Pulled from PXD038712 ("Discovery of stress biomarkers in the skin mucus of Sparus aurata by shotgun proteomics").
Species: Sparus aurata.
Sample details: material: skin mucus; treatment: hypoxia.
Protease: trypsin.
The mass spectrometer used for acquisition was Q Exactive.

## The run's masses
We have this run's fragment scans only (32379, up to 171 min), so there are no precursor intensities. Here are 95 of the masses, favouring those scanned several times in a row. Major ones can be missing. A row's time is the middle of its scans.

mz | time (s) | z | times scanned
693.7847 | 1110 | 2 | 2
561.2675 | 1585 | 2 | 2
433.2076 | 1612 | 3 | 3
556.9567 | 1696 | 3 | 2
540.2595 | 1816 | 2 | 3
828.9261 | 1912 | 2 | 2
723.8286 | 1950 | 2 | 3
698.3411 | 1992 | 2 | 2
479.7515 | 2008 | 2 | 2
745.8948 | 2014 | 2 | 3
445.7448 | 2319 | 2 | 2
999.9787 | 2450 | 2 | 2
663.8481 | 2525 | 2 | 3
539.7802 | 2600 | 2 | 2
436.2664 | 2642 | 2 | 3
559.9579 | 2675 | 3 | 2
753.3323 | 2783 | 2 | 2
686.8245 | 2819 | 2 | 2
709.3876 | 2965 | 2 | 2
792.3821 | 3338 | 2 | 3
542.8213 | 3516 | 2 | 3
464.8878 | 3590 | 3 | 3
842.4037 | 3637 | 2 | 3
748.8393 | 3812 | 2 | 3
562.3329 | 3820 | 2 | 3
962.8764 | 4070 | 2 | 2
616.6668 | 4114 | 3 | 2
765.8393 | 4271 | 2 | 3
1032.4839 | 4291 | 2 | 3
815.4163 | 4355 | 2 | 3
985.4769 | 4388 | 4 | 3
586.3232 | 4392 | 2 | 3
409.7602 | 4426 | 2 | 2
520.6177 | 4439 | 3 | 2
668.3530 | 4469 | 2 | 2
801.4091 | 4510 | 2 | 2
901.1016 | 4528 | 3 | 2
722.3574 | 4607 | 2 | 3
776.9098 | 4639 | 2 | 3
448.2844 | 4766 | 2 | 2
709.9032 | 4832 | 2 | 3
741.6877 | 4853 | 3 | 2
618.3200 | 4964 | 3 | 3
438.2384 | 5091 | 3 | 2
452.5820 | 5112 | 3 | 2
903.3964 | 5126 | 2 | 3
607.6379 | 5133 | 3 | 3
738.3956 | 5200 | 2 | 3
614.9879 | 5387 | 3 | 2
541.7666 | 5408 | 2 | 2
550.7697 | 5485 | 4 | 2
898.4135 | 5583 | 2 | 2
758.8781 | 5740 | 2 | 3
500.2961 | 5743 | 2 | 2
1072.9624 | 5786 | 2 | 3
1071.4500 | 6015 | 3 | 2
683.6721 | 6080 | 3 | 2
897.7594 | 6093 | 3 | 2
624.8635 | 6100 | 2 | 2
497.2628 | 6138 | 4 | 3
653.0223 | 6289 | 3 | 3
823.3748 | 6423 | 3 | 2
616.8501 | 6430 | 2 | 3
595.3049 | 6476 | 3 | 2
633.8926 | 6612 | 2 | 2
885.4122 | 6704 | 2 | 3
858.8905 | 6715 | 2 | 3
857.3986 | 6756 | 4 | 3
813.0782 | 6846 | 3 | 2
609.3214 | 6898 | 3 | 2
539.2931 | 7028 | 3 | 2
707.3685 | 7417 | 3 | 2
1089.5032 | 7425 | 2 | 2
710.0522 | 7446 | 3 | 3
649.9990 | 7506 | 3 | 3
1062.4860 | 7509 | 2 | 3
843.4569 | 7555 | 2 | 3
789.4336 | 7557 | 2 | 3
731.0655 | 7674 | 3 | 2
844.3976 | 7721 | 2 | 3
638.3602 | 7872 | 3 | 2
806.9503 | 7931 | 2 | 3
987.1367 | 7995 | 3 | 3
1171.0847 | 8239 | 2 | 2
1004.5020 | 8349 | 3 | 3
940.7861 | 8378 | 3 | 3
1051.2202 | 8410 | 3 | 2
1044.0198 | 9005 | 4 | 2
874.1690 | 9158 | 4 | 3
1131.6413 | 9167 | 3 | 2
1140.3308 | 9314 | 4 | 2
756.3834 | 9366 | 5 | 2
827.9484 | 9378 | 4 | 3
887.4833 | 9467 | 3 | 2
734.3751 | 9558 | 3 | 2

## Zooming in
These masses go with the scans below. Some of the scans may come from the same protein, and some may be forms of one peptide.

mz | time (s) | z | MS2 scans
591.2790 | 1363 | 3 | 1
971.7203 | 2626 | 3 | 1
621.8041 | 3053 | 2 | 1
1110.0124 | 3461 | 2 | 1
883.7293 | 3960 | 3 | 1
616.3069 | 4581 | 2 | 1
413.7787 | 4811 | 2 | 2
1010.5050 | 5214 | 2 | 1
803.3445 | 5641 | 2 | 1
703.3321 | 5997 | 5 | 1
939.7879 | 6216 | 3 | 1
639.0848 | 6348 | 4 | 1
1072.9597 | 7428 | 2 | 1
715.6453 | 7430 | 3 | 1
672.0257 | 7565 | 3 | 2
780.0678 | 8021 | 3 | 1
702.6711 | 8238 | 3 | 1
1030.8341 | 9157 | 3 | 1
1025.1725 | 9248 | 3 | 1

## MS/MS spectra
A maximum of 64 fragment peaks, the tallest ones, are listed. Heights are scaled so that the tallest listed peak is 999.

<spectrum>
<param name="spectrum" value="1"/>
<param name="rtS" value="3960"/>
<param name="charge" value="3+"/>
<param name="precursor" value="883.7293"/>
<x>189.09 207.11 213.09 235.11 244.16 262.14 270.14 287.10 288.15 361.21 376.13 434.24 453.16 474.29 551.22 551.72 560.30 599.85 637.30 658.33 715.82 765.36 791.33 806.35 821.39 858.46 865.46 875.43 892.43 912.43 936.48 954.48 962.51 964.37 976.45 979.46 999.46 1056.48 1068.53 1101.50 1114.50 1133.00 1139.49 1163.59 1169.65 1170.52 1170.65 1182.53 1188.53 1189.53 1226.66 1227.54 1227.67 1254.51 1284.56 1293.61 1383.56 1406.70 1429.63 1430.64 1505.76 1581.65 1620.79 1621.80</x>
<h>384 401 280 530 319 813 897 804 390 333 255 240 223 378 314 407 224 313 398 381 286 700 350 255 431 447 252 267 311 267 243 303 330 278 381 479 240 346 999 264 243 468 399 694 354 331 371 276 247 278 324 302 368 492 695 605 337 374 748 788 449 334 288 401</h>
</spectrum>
Annotation:
y3	434.24
y5	658.33
y6	821.39
y7	892.43
y8	979.46
y9	1139.49
y10	1254.51
y11	1383.56
y13	1581.65
y13^2	791.33
b2	189.09
b3	288.15
b9	954.48
b10	1068.53
b3-H2O	270.14
b9-H2O	936.48
Peptide call: STVISEHTVNPTEDC(cam)SAYSHTWK - 0.90
Source protein: Nonspecific cytotoxic cell receptor protein-1 (NCCRP-1, Q6DQ48)

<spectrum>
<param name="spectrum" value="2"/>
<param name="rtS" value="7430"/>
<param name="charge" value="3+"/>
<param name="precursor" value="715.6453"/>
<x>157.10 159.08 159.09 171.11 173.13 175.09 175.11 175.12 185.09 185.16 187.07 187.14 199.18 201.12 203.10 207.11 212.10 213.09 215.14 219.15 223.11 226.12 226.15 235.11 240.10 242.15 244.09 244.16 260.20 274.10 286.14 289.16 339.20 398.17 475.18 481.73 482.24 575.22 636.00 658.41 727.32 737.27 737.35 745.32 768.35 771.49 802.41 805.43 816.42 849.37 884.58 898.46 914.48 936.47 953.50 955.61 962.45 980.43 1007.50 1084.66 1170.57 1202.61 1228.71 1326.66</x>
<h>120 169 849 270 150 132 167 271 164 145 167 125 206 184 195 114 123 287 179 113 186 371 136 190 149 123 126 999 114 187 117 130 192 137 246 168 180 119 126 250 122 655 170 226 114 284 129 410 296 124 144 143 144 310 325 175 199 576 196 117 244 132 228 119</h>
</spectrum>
Annotation:
y2	244.16
y6	768.35
y8	980.43
b5	575.22
b7	745.32
y2-H2O	226.15
b2-NH3	240.10
b4-NH3	398.17
b7-H2O	727.32
Peptide call: QQASC(cam)LGFSGEPDFDFDPK - 0.90
Source protein: Uncharacterized LOC115580777 (LOC115580779, A0A671W0E8)
Likely co-fragmented peptide: LKPQLLQGVYAMGFNRPSK (3+, m/z 716.40): y7 805.43, y8 936.47, y9 1007.50, y10 1170.57, y12 1326.66

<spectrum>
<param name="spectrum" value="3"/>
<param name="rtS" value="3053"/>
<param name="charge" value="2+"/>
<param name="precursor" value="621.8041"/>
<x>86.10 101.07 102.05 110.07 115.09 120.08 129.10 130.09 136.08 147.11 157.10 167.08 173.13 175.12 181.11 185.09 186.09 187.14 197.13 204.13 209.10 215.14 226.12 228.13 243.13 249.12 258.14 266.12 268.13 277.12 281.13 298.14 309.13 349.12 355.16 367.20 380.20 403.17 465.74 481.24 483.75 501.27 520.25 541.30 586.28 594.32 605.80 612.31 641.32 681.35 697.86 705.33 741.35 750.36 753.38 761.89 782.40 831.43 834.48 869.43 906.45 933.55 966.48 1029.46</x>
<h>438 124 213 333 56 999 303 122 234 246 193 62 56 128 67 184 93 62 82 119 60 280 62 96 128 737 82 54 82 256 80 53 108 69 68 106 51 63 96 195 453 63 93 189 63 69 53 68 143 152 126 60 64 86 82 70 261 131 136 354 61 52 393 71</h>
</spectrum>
Annotation:
y1	147.11
y2	204.13
y3	367.20
y4	481.24
y5	594.32
y6	681.35
y7	782.40
y8	869.43
y9	966.48
y9^2	483.75
b2	277.12
y1-H2O	129.10
y1-NH3	130.09
a2	249.12
internal PS-CO	157.10
internal PS-H2O	167.08
internal PS	185.09
internal IN	228.13
L/I immonium	86.10
E immonium	102.05
F immonium	120.08
Y immonium	136.08
Peptide call: FEPSTSINYGK - 0.99
Source protein: Aconitate hydratase, mitochondrial (ACO2, A0A671VX76)

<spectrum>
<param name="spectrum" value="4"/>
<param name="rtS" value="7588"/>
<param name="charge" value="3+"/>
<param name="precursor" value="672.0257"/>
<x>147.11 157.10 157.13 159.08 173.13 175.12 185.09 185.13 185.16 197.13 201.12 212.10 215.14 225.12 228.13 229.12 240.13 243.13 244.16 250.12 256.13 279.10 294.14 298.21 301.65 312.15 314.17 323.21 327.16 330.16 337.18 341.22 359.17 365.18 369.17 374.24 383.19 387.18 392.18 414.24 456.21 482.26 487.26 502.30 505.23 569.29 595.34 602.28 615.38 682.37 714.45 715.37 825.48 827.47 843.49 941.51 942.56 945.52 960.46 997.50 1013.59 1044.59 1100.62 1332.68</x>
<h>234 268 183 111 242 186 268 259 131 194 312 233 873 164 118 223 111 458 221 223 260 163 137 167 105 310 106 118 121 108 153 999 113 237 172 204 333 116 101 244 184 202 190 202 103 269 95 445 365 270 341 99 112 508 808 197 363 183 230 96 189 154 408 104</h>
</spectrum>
Annotation:
y1	147.11
y2	244.16
y3	341.22
y7	827.47
y7^2	414.24
y8	941.51
y11	1332.68
b2	185.09
b3	256.13
b4	327.16
b5	456.21
b6	569.29
b7	682.37
b9	960.46
y3-H2O	323.21
a2	157.10
a3	228.13
internal PAA	240.13
internal AEL	314.17
internal PNF	359.17
internal PAAE	369.17
internal LYD	392.18
internal PAAEL	482.26
internal PNFK	487.26
internal PAAELL	595.34
Peptide call: SPAAELLYDINPNFKPPK - 0.99
Source protein: Asparagine--tRNA ligase, cytoplasmic (NARS1, A0A671V3Q9)

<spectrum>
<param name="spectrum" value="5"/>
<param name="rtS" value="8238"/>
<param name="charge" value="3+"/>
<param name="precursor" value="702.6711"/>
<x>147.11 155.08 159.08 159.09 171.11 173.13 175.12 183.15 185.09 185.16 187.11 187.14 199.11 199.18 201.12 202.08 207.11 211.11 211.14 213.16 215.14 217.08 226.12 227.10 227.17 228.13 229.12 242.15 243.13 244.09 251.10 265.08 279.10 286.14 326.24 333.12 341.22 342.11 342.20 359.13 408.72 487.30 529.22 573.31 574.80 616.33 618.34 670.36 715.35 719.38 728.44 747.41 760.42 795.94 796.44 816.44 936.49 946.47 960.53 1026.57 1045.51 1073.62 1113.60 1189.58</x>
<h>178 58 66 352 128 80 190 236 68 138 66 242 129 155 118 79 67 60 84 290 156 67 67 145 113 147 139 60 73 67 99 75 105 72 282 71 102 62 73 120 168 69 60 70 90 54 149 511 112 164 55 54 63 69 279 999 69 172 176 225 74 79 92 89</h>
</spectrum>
Annotation:
y1	175.12
y4	487.30
y5	618.34
y6	719.38
y7	816.44
y7^2	408.72
y9	1026.57
y10	1113.60
b2	279.10
a2	251.10
internal PESNT	529.22
W immonium	159.09
Peptide call: YDPESNTWSPIPTMLQAR - 0.90
Source protein: Gigaxonin (GAN, A0A671XRK4)

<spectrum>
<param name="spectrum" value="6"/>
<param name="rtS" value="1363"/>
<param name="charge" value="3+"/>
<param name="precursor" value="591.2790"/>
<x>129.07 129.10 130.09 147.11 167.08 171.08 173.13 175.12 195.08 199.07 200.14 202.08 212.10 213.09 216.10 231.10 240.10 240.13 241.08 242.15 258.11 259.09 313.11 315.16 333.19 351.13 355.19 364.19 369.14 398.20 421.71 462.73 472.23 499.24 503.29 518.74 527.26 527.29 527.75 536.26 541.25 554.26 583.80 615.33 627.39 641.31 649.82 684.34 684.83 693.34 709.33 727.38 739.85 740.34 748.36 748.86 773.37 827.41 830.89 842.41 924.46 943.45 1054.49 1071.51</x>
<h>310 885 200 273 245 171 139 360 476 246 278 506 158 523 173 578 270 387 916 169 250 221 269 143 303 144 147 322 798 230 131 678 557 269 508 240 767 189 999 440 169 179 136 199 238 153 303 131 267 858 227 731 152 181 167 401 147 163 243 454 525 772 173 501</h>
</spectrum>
Annotation:
y1	175.12
y3	333.19
y5	503.29
y7	727.38
y7^2	364.19
y8	842.41
y8^2	421.71
y9	943.45
y9^2	472.23
y10	1071.51
y10^2	536.26
y12^2	649.82
y13^2	693.34
b2	259.09
y7-H2O^2	355.19
y10-NH3	1054.49
y10-H2O^2	527.26
y10-NH3^2	527.75
y11-H2O^2	583.80
y12-NH3^2	641.31
y13-H2O^2	684.34
y13-NH3^2	684.83
y14-H2O^2	748.36
y14-NH3^2	748.86
b2-H2O	241.08
b3-H2O	369.14
a2	231.10
internal SN	202.08
internal QS	216.10
internal EQ-H2O	240.10
internal IQ	242.15
internal EQ	258.11
internal SNI	315.16
Peptide call: EEQSNIQTDHSGISAR - 0.99
Source protein: Dedicator of cytokinesis 2 (DOCK2, A0A671ULI5)

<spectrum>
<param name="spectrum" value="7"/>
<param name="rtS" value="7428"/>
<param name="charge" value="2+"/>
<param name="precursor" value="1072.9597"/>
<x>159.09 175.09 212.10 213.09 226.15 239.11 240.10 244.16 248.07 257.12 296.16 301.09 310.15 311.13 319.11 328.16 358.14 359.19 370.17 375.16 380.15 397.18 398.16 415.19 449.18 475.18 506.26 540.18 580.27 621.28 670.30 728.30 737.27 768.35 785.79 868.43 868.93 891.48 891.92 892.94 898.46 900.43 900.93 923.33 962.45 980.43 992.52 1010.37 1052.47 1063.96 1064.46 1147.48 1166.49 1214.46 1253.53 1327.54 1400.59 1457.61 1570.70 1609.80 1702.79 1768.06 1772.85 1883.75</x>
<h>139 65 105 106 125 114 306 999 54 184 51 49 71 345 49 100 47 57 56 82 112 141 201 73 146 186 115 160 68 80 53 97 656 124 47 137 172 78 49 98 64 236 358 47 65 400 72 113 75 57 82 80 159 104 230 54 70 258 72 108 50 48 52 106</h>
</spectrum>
Same neutral mass as scan 2, at another charge and at about the same time. Shared peaks include that scan's y2, y6 and y8.
Annotation:
y2	244.16
y3	359.19
y4	506.26
y5	621.28
y6	768.35
y8	980.43
y10	1166.49
y11	1253.53
y12	1400.59
y13	1457.61
y14	1570.70
b2	257.12
b3	328.16
b4	415.19
y2-H2O	226.15
b2-H2O	239.11
b2-NH3	240.10
b3-H2O	310.15
b3-NH3	311.13
b4-H2O	397.18
b4-NH3	398.16
b6-H2O	670.30
b7-NH3	728.30
b11-H2O	1147.48
b17-H2O	1883.75
precursor-H2O^2	1063.96
precursor-NH3^2	1064.46
internal PD	213.09
internal SC(cam)	248.07
internal ASC(cam)-H2O	301.09
internal ASC(cam)	319.11
internal PDFD	475.18
internal PDFDFD	737.27
Peptide call: QQASC(cam)LGFSGEPDFDFDPK - 0.90
Source protein: Uncharacterized LOC115580777 (LOC115580779, A0A671W0E8)

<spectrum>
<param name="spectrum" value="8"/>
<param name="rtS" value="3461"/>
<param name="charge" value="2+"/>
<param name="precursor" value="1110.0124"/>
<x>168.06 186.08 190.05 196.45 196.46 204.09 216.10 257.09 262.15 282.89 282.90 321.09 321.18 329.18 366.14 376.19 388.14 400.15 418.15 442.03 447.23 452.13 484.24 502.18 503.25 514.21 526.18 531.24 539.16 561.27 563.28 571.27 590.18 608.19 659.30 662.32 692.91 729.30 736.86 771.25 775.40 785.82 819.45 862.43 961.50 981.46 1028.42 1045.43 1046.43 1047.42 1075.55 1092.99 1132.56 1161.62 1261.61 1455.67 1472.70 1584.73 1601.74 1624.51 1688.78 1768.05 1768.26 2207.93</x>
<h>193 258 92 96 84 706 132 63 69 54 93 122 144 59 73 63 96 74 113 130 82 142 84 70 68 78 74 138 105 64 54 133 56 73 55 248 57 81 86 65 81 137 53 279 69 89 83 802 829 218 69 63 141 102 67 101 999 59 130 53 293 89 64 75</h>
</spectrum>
Annotation:
y2	262.15
y3	376.19
y4	447.23
y5	561.27
y6	662.32
y7	775.40
y8	862.43
y9	961.50
y10	1075.55
y11	1132.56
y12	1261.61
y14	1472.70
y14^2	736.86
y15	1601.74
y16	1688.78
b4	418.15
b5	531.24
y14-NH3	1455.67
y15-NH3	1584.73
b4-H2O	400.15
b5-NH3	514.21
b7-H2O	729.30
a5	503.25
internal TNL	329.18
Peptide call: SDTNLSEPNEGNVSLTNANSR - 0.99
Source protein: Dedicator of cytokinesis 2 (DOCK2, A0A671ULI5)

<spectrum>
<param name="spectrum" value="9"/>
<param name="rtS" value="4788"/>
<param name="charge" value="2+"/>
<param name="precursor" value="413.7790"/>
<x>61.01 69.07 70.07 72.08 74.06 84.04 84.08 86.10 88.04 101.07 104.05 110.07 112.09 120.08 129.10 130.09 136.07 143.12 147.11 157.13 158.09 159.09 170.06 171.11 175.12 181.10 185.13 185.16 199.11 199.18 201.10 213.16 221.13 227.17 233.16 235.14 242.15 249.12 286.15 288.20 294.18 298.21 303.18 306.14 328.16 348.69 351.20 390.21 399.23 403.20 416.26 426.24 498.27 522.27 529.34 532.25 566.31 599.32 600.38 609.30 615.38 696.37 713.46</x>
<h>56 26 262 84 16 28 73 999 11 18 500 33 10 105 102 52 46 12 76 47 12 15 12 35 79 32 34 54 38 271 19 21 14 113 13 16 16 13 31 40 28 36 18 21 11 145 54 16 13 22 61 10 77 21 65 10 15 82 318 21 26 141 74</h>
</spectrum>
Annotation:
y1	175.12
y2	303.18
y3	416.26
y4	529.34
y5	600.38
y6	713.46
b2	227.17
b3	298.21
y1-NH3	158.09
y2-NH3	286.15
y3-NH3	399.23
a2	199.18
internal LA-CO	157.13
internal LA	185.13
internal LQ	242.15
Q-NH3 immonium	84.04
L/I immonium	86.10
Q immonium	101.07
R-NH3 immonium	112.09
Peptide call: ILALLQR - 0.99
Source protein: Proteasome activator subunit 2 (PSME2, A0A671YD76)

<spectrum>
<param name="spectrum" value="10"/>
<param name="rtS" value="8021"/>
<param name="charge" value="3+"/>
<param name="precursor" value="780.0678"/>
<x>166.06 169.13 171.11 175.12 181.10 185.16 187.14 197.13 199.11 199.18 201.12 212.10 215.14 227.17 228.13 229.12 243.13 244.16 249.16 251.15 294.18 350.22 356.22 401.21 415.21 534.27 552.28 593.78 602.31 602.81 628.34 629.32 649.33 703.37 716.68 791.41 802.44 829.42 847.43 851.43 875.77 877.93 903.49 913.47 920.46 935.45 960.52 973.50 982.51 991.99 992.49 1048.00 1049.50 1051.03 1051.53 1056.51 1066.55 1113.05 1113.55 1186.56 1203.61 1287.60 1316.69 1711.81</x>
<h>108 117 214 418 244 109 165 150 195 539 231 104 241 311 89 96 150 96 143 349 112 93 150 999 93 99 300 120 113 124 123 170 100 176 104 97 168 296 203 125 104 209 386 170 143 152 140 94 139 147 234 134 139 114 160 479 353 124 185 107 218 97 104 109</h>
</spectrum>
Annotation:
y1	175.12
y3	401.21
y5	629.32
y8	913.47
y15^2	877.93
y16^2	935.45
y17^2	991.99
y18^2	1056.51
y19^2	1113.05
b2	227.17
b3	356.22
y18-NH3^2	1048.00
a2	199.18
y17^2+i	992.49
y19^2+i	1113.55
Peptide call: ILELDQVVRDEDGNILDPER - 0.90
Source protein: Dedicator of cytokinesis 2 (DOCK2, A0A671ULI5)

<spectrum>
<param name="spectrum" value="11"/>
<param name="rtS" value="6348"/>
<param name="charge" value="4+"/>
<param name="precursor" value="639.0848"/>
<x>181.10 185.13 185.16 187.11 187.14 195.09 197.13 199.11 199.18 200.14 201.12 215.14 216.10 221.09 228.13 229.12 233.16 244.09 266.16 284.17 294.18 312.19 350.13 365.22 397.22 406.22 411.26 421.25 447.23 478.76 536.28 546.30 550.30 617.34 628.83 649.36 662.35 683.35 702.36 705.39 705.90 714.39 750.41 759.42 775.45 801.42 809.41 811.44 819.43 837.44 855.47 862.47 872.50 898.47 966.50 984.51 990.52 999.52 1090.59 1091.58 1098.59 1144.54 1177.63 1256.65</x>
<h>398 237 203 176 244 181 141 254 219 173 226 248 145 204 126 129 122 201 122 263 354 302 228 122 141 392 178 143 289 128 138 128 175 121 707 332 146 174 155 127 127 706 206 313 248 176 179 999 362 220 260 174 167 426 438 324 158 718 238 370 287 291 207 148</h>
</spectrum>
Annotation:
y2	284.17
y3	447.23
y4	546.30
y5	617.34
y6	714.39
y7	811.44
y7^2	406.22
y8	898.47
y9	999.52
y10	1098.59
y13^2	705.39
b5	550.30
b6	649.36
b7	750.41
b8	837.44
b9	984.51
b10	1144.54
y2-H2O	266.16
b8-H2O	819.43
b9-H2O	966.50
a2	199.18
internal PT-H2O	181.10
internal TL-CO	187.14
internal HG	195.09
internal TL-H2O	197.13
internal PT	199.11
internal VT	201.12
internal TL	215.14
internal PTL-H2O	294.18
internal PTL	312.19
internal PPAV	365.22
internal PTLV	411.26
y13^2+i	705.90
Peptide call: ILEHGVTSFC(cam)PTLVTSPPAVYHK - 0.99
Source protein: N-acetylglucosamine-6-phosphate deacetylase (AMDHD2, A0A671VQU3)

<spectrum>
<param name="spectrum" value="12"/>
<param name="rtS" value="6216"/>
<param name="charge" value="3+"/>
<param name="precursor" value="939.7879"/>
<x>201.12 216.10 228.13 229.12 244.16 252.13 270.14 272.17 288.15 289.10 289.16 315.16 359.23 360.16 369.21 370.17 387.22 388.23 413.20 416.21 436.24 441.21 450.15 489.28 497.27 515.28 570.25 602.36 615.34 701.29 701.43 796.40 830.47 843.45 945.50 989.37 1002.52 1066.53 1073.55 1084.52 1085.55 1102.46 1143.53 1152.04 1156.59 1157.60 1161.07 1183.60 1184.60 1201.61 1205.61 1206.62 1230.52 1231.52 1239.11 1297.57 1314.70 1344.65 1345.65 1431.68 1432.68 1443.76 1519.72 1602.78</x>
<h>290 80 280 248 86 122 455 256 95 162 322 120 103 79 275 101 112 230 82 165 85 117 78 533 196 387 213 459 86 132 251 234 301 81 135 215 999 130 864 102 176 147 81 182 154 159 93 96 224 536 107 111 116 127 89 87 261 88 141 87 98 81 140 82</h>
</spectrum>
Annotation:
y2	289.16
y3	388.23
y4	489.28
y5	602.36
y6	701.43
y7	830.47
y8	945.50
y9	1002.52
y10	1073.55
y11	1201.61
y12	1314.70
y14	1602.78
y21^2	1152.04
b2	201.12
b3	288.15
b4	387.22
b5	515.28
b11	1084.52
y11-H2O	1183.60
y21-NH3^2	1143.53
b3-H2O	270.14
b4-H2O	369.21
b5-H2O	497.27
a4	359.23
internal SQ	216.10
internal VQ	228.13
internal EV	229.12
internal C(cam)Q	289.10
internal SVQ	315.16
internal QPGS	370.17
internal TSVQ	416.21
internal PGSQA	441.21
internal PGSQAE	570.25
Peptide call: VTSVQPGSQAEMC(cam)QLQAGDEVLTVNR - 0.99
Source protein: Ubiquitin C-terminal hydrolase L3 (LMO7, A0A671UVV9)

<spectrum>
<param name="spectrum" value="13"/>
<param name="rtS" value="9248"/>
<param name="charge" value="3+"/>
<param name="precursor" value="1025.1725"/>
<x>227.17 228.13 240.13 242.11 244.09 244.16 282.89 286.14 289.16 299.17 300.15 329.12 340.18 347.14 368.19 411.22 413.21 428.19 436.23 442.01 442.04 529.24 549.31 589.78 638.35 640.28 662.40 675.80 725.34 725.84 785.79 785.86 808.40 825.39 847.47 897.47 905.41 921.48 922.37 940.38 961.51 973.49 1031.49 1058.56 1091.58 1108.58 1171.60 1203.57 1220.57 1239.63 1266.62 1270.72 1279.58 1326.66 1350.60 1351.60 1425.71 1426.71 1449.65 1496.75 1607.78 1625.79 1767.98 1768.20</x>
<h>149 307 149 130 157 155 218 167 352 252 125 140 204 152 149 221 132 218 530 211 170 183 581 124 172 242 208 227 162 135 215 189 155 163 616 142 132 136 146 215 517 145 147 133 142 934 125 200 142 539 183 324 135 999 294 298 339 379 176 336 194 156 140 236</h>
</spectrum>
Annotation:
y2	289.16
y3	436.23
y4	549.31
y5	662.40
y7	847.47
y8	961.51
y9	1108.58
y10	1239.63
y11	1326.66
y12	1425.71
y13	1496.75
b4	347.14
b9	940.38
b12	1279.58
b13	1350.60
b14	1449.65
y14-NH3	1607.78
y19-H2O^2	1058.56
b4-H2O	329.12
b5-H2O	428.19
b6-H2O	529.24
b9-H2O	922.37
internal LL	227.17
internal VQ	228.13
internal AVQ	299.17
internal EAV	300.15
internal PLE	340.18
internal PLEA	411.22
internal NGQL	413.21
internal PLEAVQ	638.35
b13+i	1351.60
y12+i	1426.71
Peptide call: GMGTVTFDMPLEAVQAVSMFNGQLLFNR - 0.99
Source protein: Heterogeneous nuclear ribonucleoprotein M (HNRNPM, A0A671YYM3)

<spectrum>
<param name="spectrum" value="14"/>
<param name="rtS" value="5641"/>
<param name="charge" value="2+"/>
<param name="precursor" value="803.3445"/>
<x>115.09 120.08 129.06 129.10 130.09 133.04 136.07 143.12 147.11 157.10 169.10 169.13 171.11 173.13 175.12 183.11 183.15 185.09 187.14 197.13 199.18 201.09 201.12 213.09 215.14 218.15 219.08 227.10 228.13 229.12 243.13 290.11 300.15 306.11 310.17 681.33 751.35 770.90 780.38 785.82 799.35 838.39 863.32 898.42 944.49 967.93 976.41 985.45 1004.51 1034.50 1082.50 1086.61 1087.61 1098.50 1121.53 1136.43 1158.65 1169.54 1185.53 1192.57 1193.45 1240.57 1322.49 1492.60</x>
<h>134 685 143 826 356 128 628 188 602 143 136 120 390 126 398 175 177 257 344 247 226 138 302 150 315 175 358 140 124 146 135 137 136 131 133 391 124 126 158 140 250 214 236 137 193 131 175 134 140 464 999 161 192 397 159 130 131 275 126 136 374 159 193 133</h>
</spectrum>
Annotation:
y1	147.11
y2	310.17
y6	863.32
y7	976.41
y8	1136.43
y9	1193.45
y10	1322.49
y12	1492.60
b2	171.11
y1-H2O	129.10
y1-NH3	130.09
a2	143.12
internal GLE	300.15
C(cam) immonium	133.04
Y immonium	136.07
Peptide call: IGLEGC(cam)LC(cam)DDYYK - 0.90
Source protein: Cleavage and polyadenylation specificity factor subunit 2 (CPSF2, A0A671TW40)

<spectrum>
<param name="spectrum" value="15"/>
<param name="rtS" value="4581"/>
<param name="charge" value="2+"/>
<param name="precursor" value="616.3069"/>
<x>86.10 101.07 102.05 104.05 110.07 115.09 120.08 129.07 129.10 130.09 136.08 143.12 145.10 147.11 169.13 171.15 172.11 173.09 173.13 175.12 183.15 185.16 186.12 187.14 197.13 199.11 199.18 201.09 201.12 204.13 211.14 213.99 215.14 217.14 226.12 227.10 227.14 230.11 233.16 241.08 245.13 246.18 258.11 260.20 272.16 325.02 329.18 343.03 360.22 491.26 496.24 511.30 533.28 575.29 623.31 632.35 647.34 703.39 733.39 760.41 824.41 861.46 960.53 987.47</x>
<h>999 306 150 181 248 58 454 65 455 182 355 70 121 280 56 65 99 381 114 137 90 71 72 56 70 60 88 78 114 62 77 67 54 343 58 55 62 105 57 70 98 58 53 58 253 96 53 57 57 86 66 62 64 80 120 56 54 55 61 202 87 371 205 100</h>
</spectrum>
Annotation:
y1	147.11
y2	204.13
y4	496.24
y7	824.41
y8	987.47
b2	245.13
y1-H2O	129.10
y1-NH3	130.09
y2-H2O	186.12
a2	217.14
internal SQL	329.18
L/I immonium	86.10
Q immonium	101.07
E immonium	102.05
M immonium	104.05
Y immonium	136.08
Peptide call: MLYSQLYEGK - 0.99
Source protein: Dedicator of cytokinesis 2 (DOCK2, A0A671ULI5)
Likely co-fragmented peptide: TAVVTGAVMGIGR (2+, m/z 616.34): b2 173.09, y1 175.12, b3 272.16, y5 533.28, y6 632.35, y7 703.39, y8 760.41, y9 861.46, y10 960.53

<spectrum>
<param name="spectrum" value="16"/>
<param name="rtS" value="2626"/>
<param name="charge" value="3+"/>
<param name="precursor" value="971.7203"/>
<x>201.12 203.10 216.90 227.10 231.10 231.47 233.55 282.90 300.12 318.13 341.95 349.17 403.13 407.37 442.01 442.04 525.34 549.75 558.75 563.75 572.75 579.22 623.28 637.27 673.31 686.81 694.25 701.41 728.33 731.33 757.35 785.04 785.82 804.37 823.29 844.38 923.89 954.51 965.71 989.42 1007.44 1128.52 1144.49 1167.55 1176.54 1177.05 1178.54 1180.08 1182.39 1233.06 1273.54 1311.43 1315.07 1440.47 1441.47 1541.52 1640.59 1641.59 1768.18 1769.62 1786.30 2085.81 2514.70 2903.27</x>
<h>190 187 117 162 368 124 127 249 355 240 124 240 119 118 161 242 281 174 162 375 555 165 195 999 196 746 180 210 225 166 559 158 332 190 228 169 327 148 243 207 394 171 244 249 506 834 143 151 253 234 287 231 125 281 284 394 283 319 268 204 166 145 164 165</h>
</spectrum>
Annotation:
y3	349.17
y5	579.22
y6	694.25
y7	823.29
y10	1182.39
y11	1311.43
y12	1440.47
y13	1541.52
y14	1640.59
y15	1769.62
b6	757.35
b8	1007.44
b9	1144.49
b9^2	572.75
b10	1273.54
b10^2	637.27
b11^2	686.81
b15^2	923.89
b8-H2O	989.42
b9-H2O^2	563.75
b12-H2O^2	728.33
precursor-H2O^3	965.71
internal VT	201.12
internal TE-CO	203.10
internal TE	231.10
y12+i	1441.47
y14+i	1641.59
Peptide call: EQRVEDYSHEVTEEDEDEDDDSDK - 0.90
Source protein: Im:7138535 (im:7138535, A0A671WVP8)

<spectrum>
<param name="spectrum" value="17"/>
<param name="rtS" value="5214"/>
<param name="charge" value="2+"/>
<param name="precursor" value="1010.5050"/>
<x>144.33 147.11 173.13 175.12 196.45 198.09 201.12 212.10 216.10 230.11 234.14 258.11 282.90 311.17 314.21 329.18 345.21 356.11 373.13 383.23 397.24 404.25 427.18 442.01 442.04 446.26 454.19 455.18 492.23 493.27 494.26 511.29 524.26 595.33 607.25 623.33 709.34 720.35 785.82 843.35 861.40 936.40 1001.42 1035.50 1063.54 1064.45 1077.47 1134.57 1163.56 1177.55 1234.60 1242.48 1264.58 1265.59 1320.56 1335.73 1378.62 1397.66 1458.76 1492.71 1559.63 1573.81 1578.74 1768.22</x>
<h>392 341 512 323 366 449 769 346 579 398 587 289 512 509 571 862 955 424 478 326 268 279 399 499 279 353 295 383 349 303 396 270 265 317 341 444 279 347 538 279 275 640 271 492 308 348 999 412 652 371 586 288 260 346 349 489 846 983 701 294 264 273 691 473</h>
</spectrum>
Annotation:
y1	147.11
y3	345.21
y4	446.26
y9	936.40
y11	1177.55
y12	1264.58
y13	1378.62
y15	1578.74
b2	216.10
b3	329.18
b2-H2O	198.09
b3-H2O	311.17
b5-H2O	511.29
internal SII	314.21
y12+i	1265.59
Peptide call: QSIISINSLQGSEC(cam)GTPTK - 0.99
Source protein: Dedicator of cytokinesis 2 (DOCK2, A0A671ULI5)

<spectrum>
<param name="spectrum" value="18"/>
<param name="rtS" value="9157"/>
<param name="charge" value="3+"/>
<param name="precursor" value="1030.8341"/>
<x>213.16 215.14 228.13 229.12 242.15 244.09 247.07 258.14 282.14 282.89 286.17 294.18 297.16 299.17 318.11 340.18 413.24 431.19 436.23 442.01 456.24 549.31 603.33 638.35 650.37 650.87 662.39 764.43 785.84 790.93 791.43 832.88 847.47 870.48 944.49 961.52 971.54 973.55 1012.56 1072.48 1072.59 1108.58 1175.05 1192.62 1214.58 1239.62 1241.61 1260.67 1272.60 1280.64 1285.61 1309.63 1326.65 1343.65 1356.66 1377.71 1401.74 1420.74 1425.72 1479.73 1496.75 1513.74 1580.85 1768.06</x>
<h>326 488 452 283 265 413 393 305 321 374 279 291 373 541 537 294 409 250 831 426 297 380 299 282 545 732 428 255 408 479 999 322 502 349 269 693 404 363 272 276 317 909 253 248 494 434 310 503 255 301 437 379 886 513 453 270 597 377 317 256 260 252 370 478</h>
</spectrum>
Annotation:
y3	436.23
y4	549.31
y5	662.39
y7	847.47
y8	961.52
y9	1108.58
y10	1239.62
y11	1326.65
y12	1425.72
y13	1496.75
y8-NH3	944.49
y11-NH3	1309.63
y13-NH3	1479.73
internal GTV	258.14
internal AVQ	299.17
internal PLE	340.18
internal LEAV	413.24
Peptide call: GMGTVTFDM(ox)PLEAVQAVSMFNGQLLFNR as its M+1 isotope - 0.50; or GM(ox)GTVTFDMPLEAVQAVSMFNGQLLFNR as its M+1 isotope - 0.35
Source protein: Heterogeneous nuclear ribonucleoprotein M (HNRNPM, A0A671YYM3)

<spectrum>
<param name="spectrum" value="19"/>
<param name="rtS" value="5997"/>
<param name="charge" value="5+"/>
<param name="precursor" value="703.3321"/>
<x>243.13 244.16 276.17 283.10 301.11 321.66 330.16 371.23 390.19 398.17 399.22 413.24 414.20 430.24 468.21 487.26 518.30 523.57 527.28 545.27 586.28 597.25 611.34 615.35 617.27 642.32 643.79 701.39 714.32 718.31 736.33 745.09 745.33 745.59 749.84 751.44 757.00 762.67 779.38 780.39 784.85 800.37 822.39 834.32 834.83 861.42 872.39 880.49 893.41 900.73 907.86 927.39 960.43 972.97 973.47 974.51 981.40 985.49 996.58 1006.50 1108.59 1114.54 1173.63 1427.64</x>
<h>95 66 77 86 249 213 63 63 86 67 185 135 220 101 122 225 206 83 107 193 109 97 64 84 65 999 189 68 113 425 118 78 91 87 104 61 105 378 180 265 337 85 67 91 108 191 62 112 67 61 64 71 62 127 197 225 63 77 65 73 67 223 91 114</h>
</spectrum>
Annotation:
y5	545.27
y6	642.32
y6^2	321.66
y7	779.38
y7^2	390.19
y10^2	586.28
y11^2	643.79
y13^2	736.33
y14^2	784.85
y14^3	523.57
y20^3	762.67
y21^3	800.37
y24^3	900.73
b2	276.17
b4	518.30
b5	615.35
b9	985.49
b10	1114.54
b17^2	972.97
b25-NH3^2	1427.64
internal LE	243.13
internal GQD	301.11
internal KLE	371.23
internal DPGQ	398.17
internal PPTGD	468.21
internal PPTGDE	597.25
internal PSRDFD	718.31
b17^2+i	973.47
Peptide call: FKLEPPTGDELPSRDFDPGQDTYQHPPSEGR - 0.90
Source protein: Aconitate hydratase, mitochondrial (ACO2, A0A671VX76)

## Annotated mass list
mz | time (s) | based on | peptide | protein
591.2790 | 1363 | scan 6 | EEQSNIQTDHSGISAR | DOCK2
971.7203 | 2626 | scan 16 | EQRVEDYSHEVTEEDEDEDDDSDK | Im:7138535 (A0A671WVP8)
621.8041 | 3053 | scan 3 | FEPSTSINYGK | ACO2
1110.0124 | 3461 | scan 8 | SDTNLSEPNEGNVSLTNANSR | DOCK2
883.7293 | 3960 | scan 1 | STVISEHTVNPTEDC(cam)SAYSHTWK | NCCRP-1
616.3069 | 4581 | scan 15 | MLYSQLYEGK | DOCK2
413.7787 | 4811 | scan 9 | ILALLQR | PSME2
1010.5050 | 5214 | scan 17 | QSIISINSLQGSEC(cam)GTPTK | DOCK2
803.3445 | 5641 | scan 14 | IGLEGC(cam)LC(cam)DDYYK | CPSF2
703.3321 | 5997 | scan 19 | FKLEPPTGDELPSRDFDPGQDTYQHPPSEGR | ACO2
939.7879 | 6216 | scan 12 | VTSVQPGSQAEMC(cam)QLQAGDEVLTVNR | LMO7
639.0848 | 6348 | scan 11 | ILEHGVTSFC(cam)PTLVTSPPAVYHK | AMDHD2
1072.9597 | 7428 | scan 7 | QQASC(cam)LGFSGEPDFDFDPK | Uncharacterized LOC115580777 (A0A671W0E8)
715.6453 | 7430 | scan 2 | QQASC(cam)LGFSGEPDFDFDPK | Uncharacterized LOC115580777 (A0A671W0E8)
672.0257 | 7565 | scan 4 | SPAAELLYDINPNFKPPK | NARS1
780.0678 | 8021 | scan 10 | ILELDQVVRDEDGNILDPER | DOCK2
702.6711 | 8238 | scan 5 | YDPESNTWSPIPTMLQAR | GAN
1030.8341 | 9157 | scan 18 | GMGTVTFDM(ox)PLEAVQAVSMFNGQLLFNR as its M+1 isotope (site uncertain) | HNRNPM
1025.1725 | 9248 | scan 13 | GMGTVTFDMPLEAVQAVSMFNGQLLFNR | HNRNPM

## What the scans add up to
- Scans 3 and 19: 2 peptides of Aconitate hydratase, mitochondrial (ACO2, A0A671VX76). These scans cover residues 91-101 and 576-606 of its 863 residues.
- Scans 6, 8, 10, 15 and 17: 5 peptides of Dedicator of cytokinesis 2 (DOCK2, A0A671ULI5). These scans cover residues 159-178, 201-216, 760-769, 1645-1663 and 1744-1764 of its 1840 residues.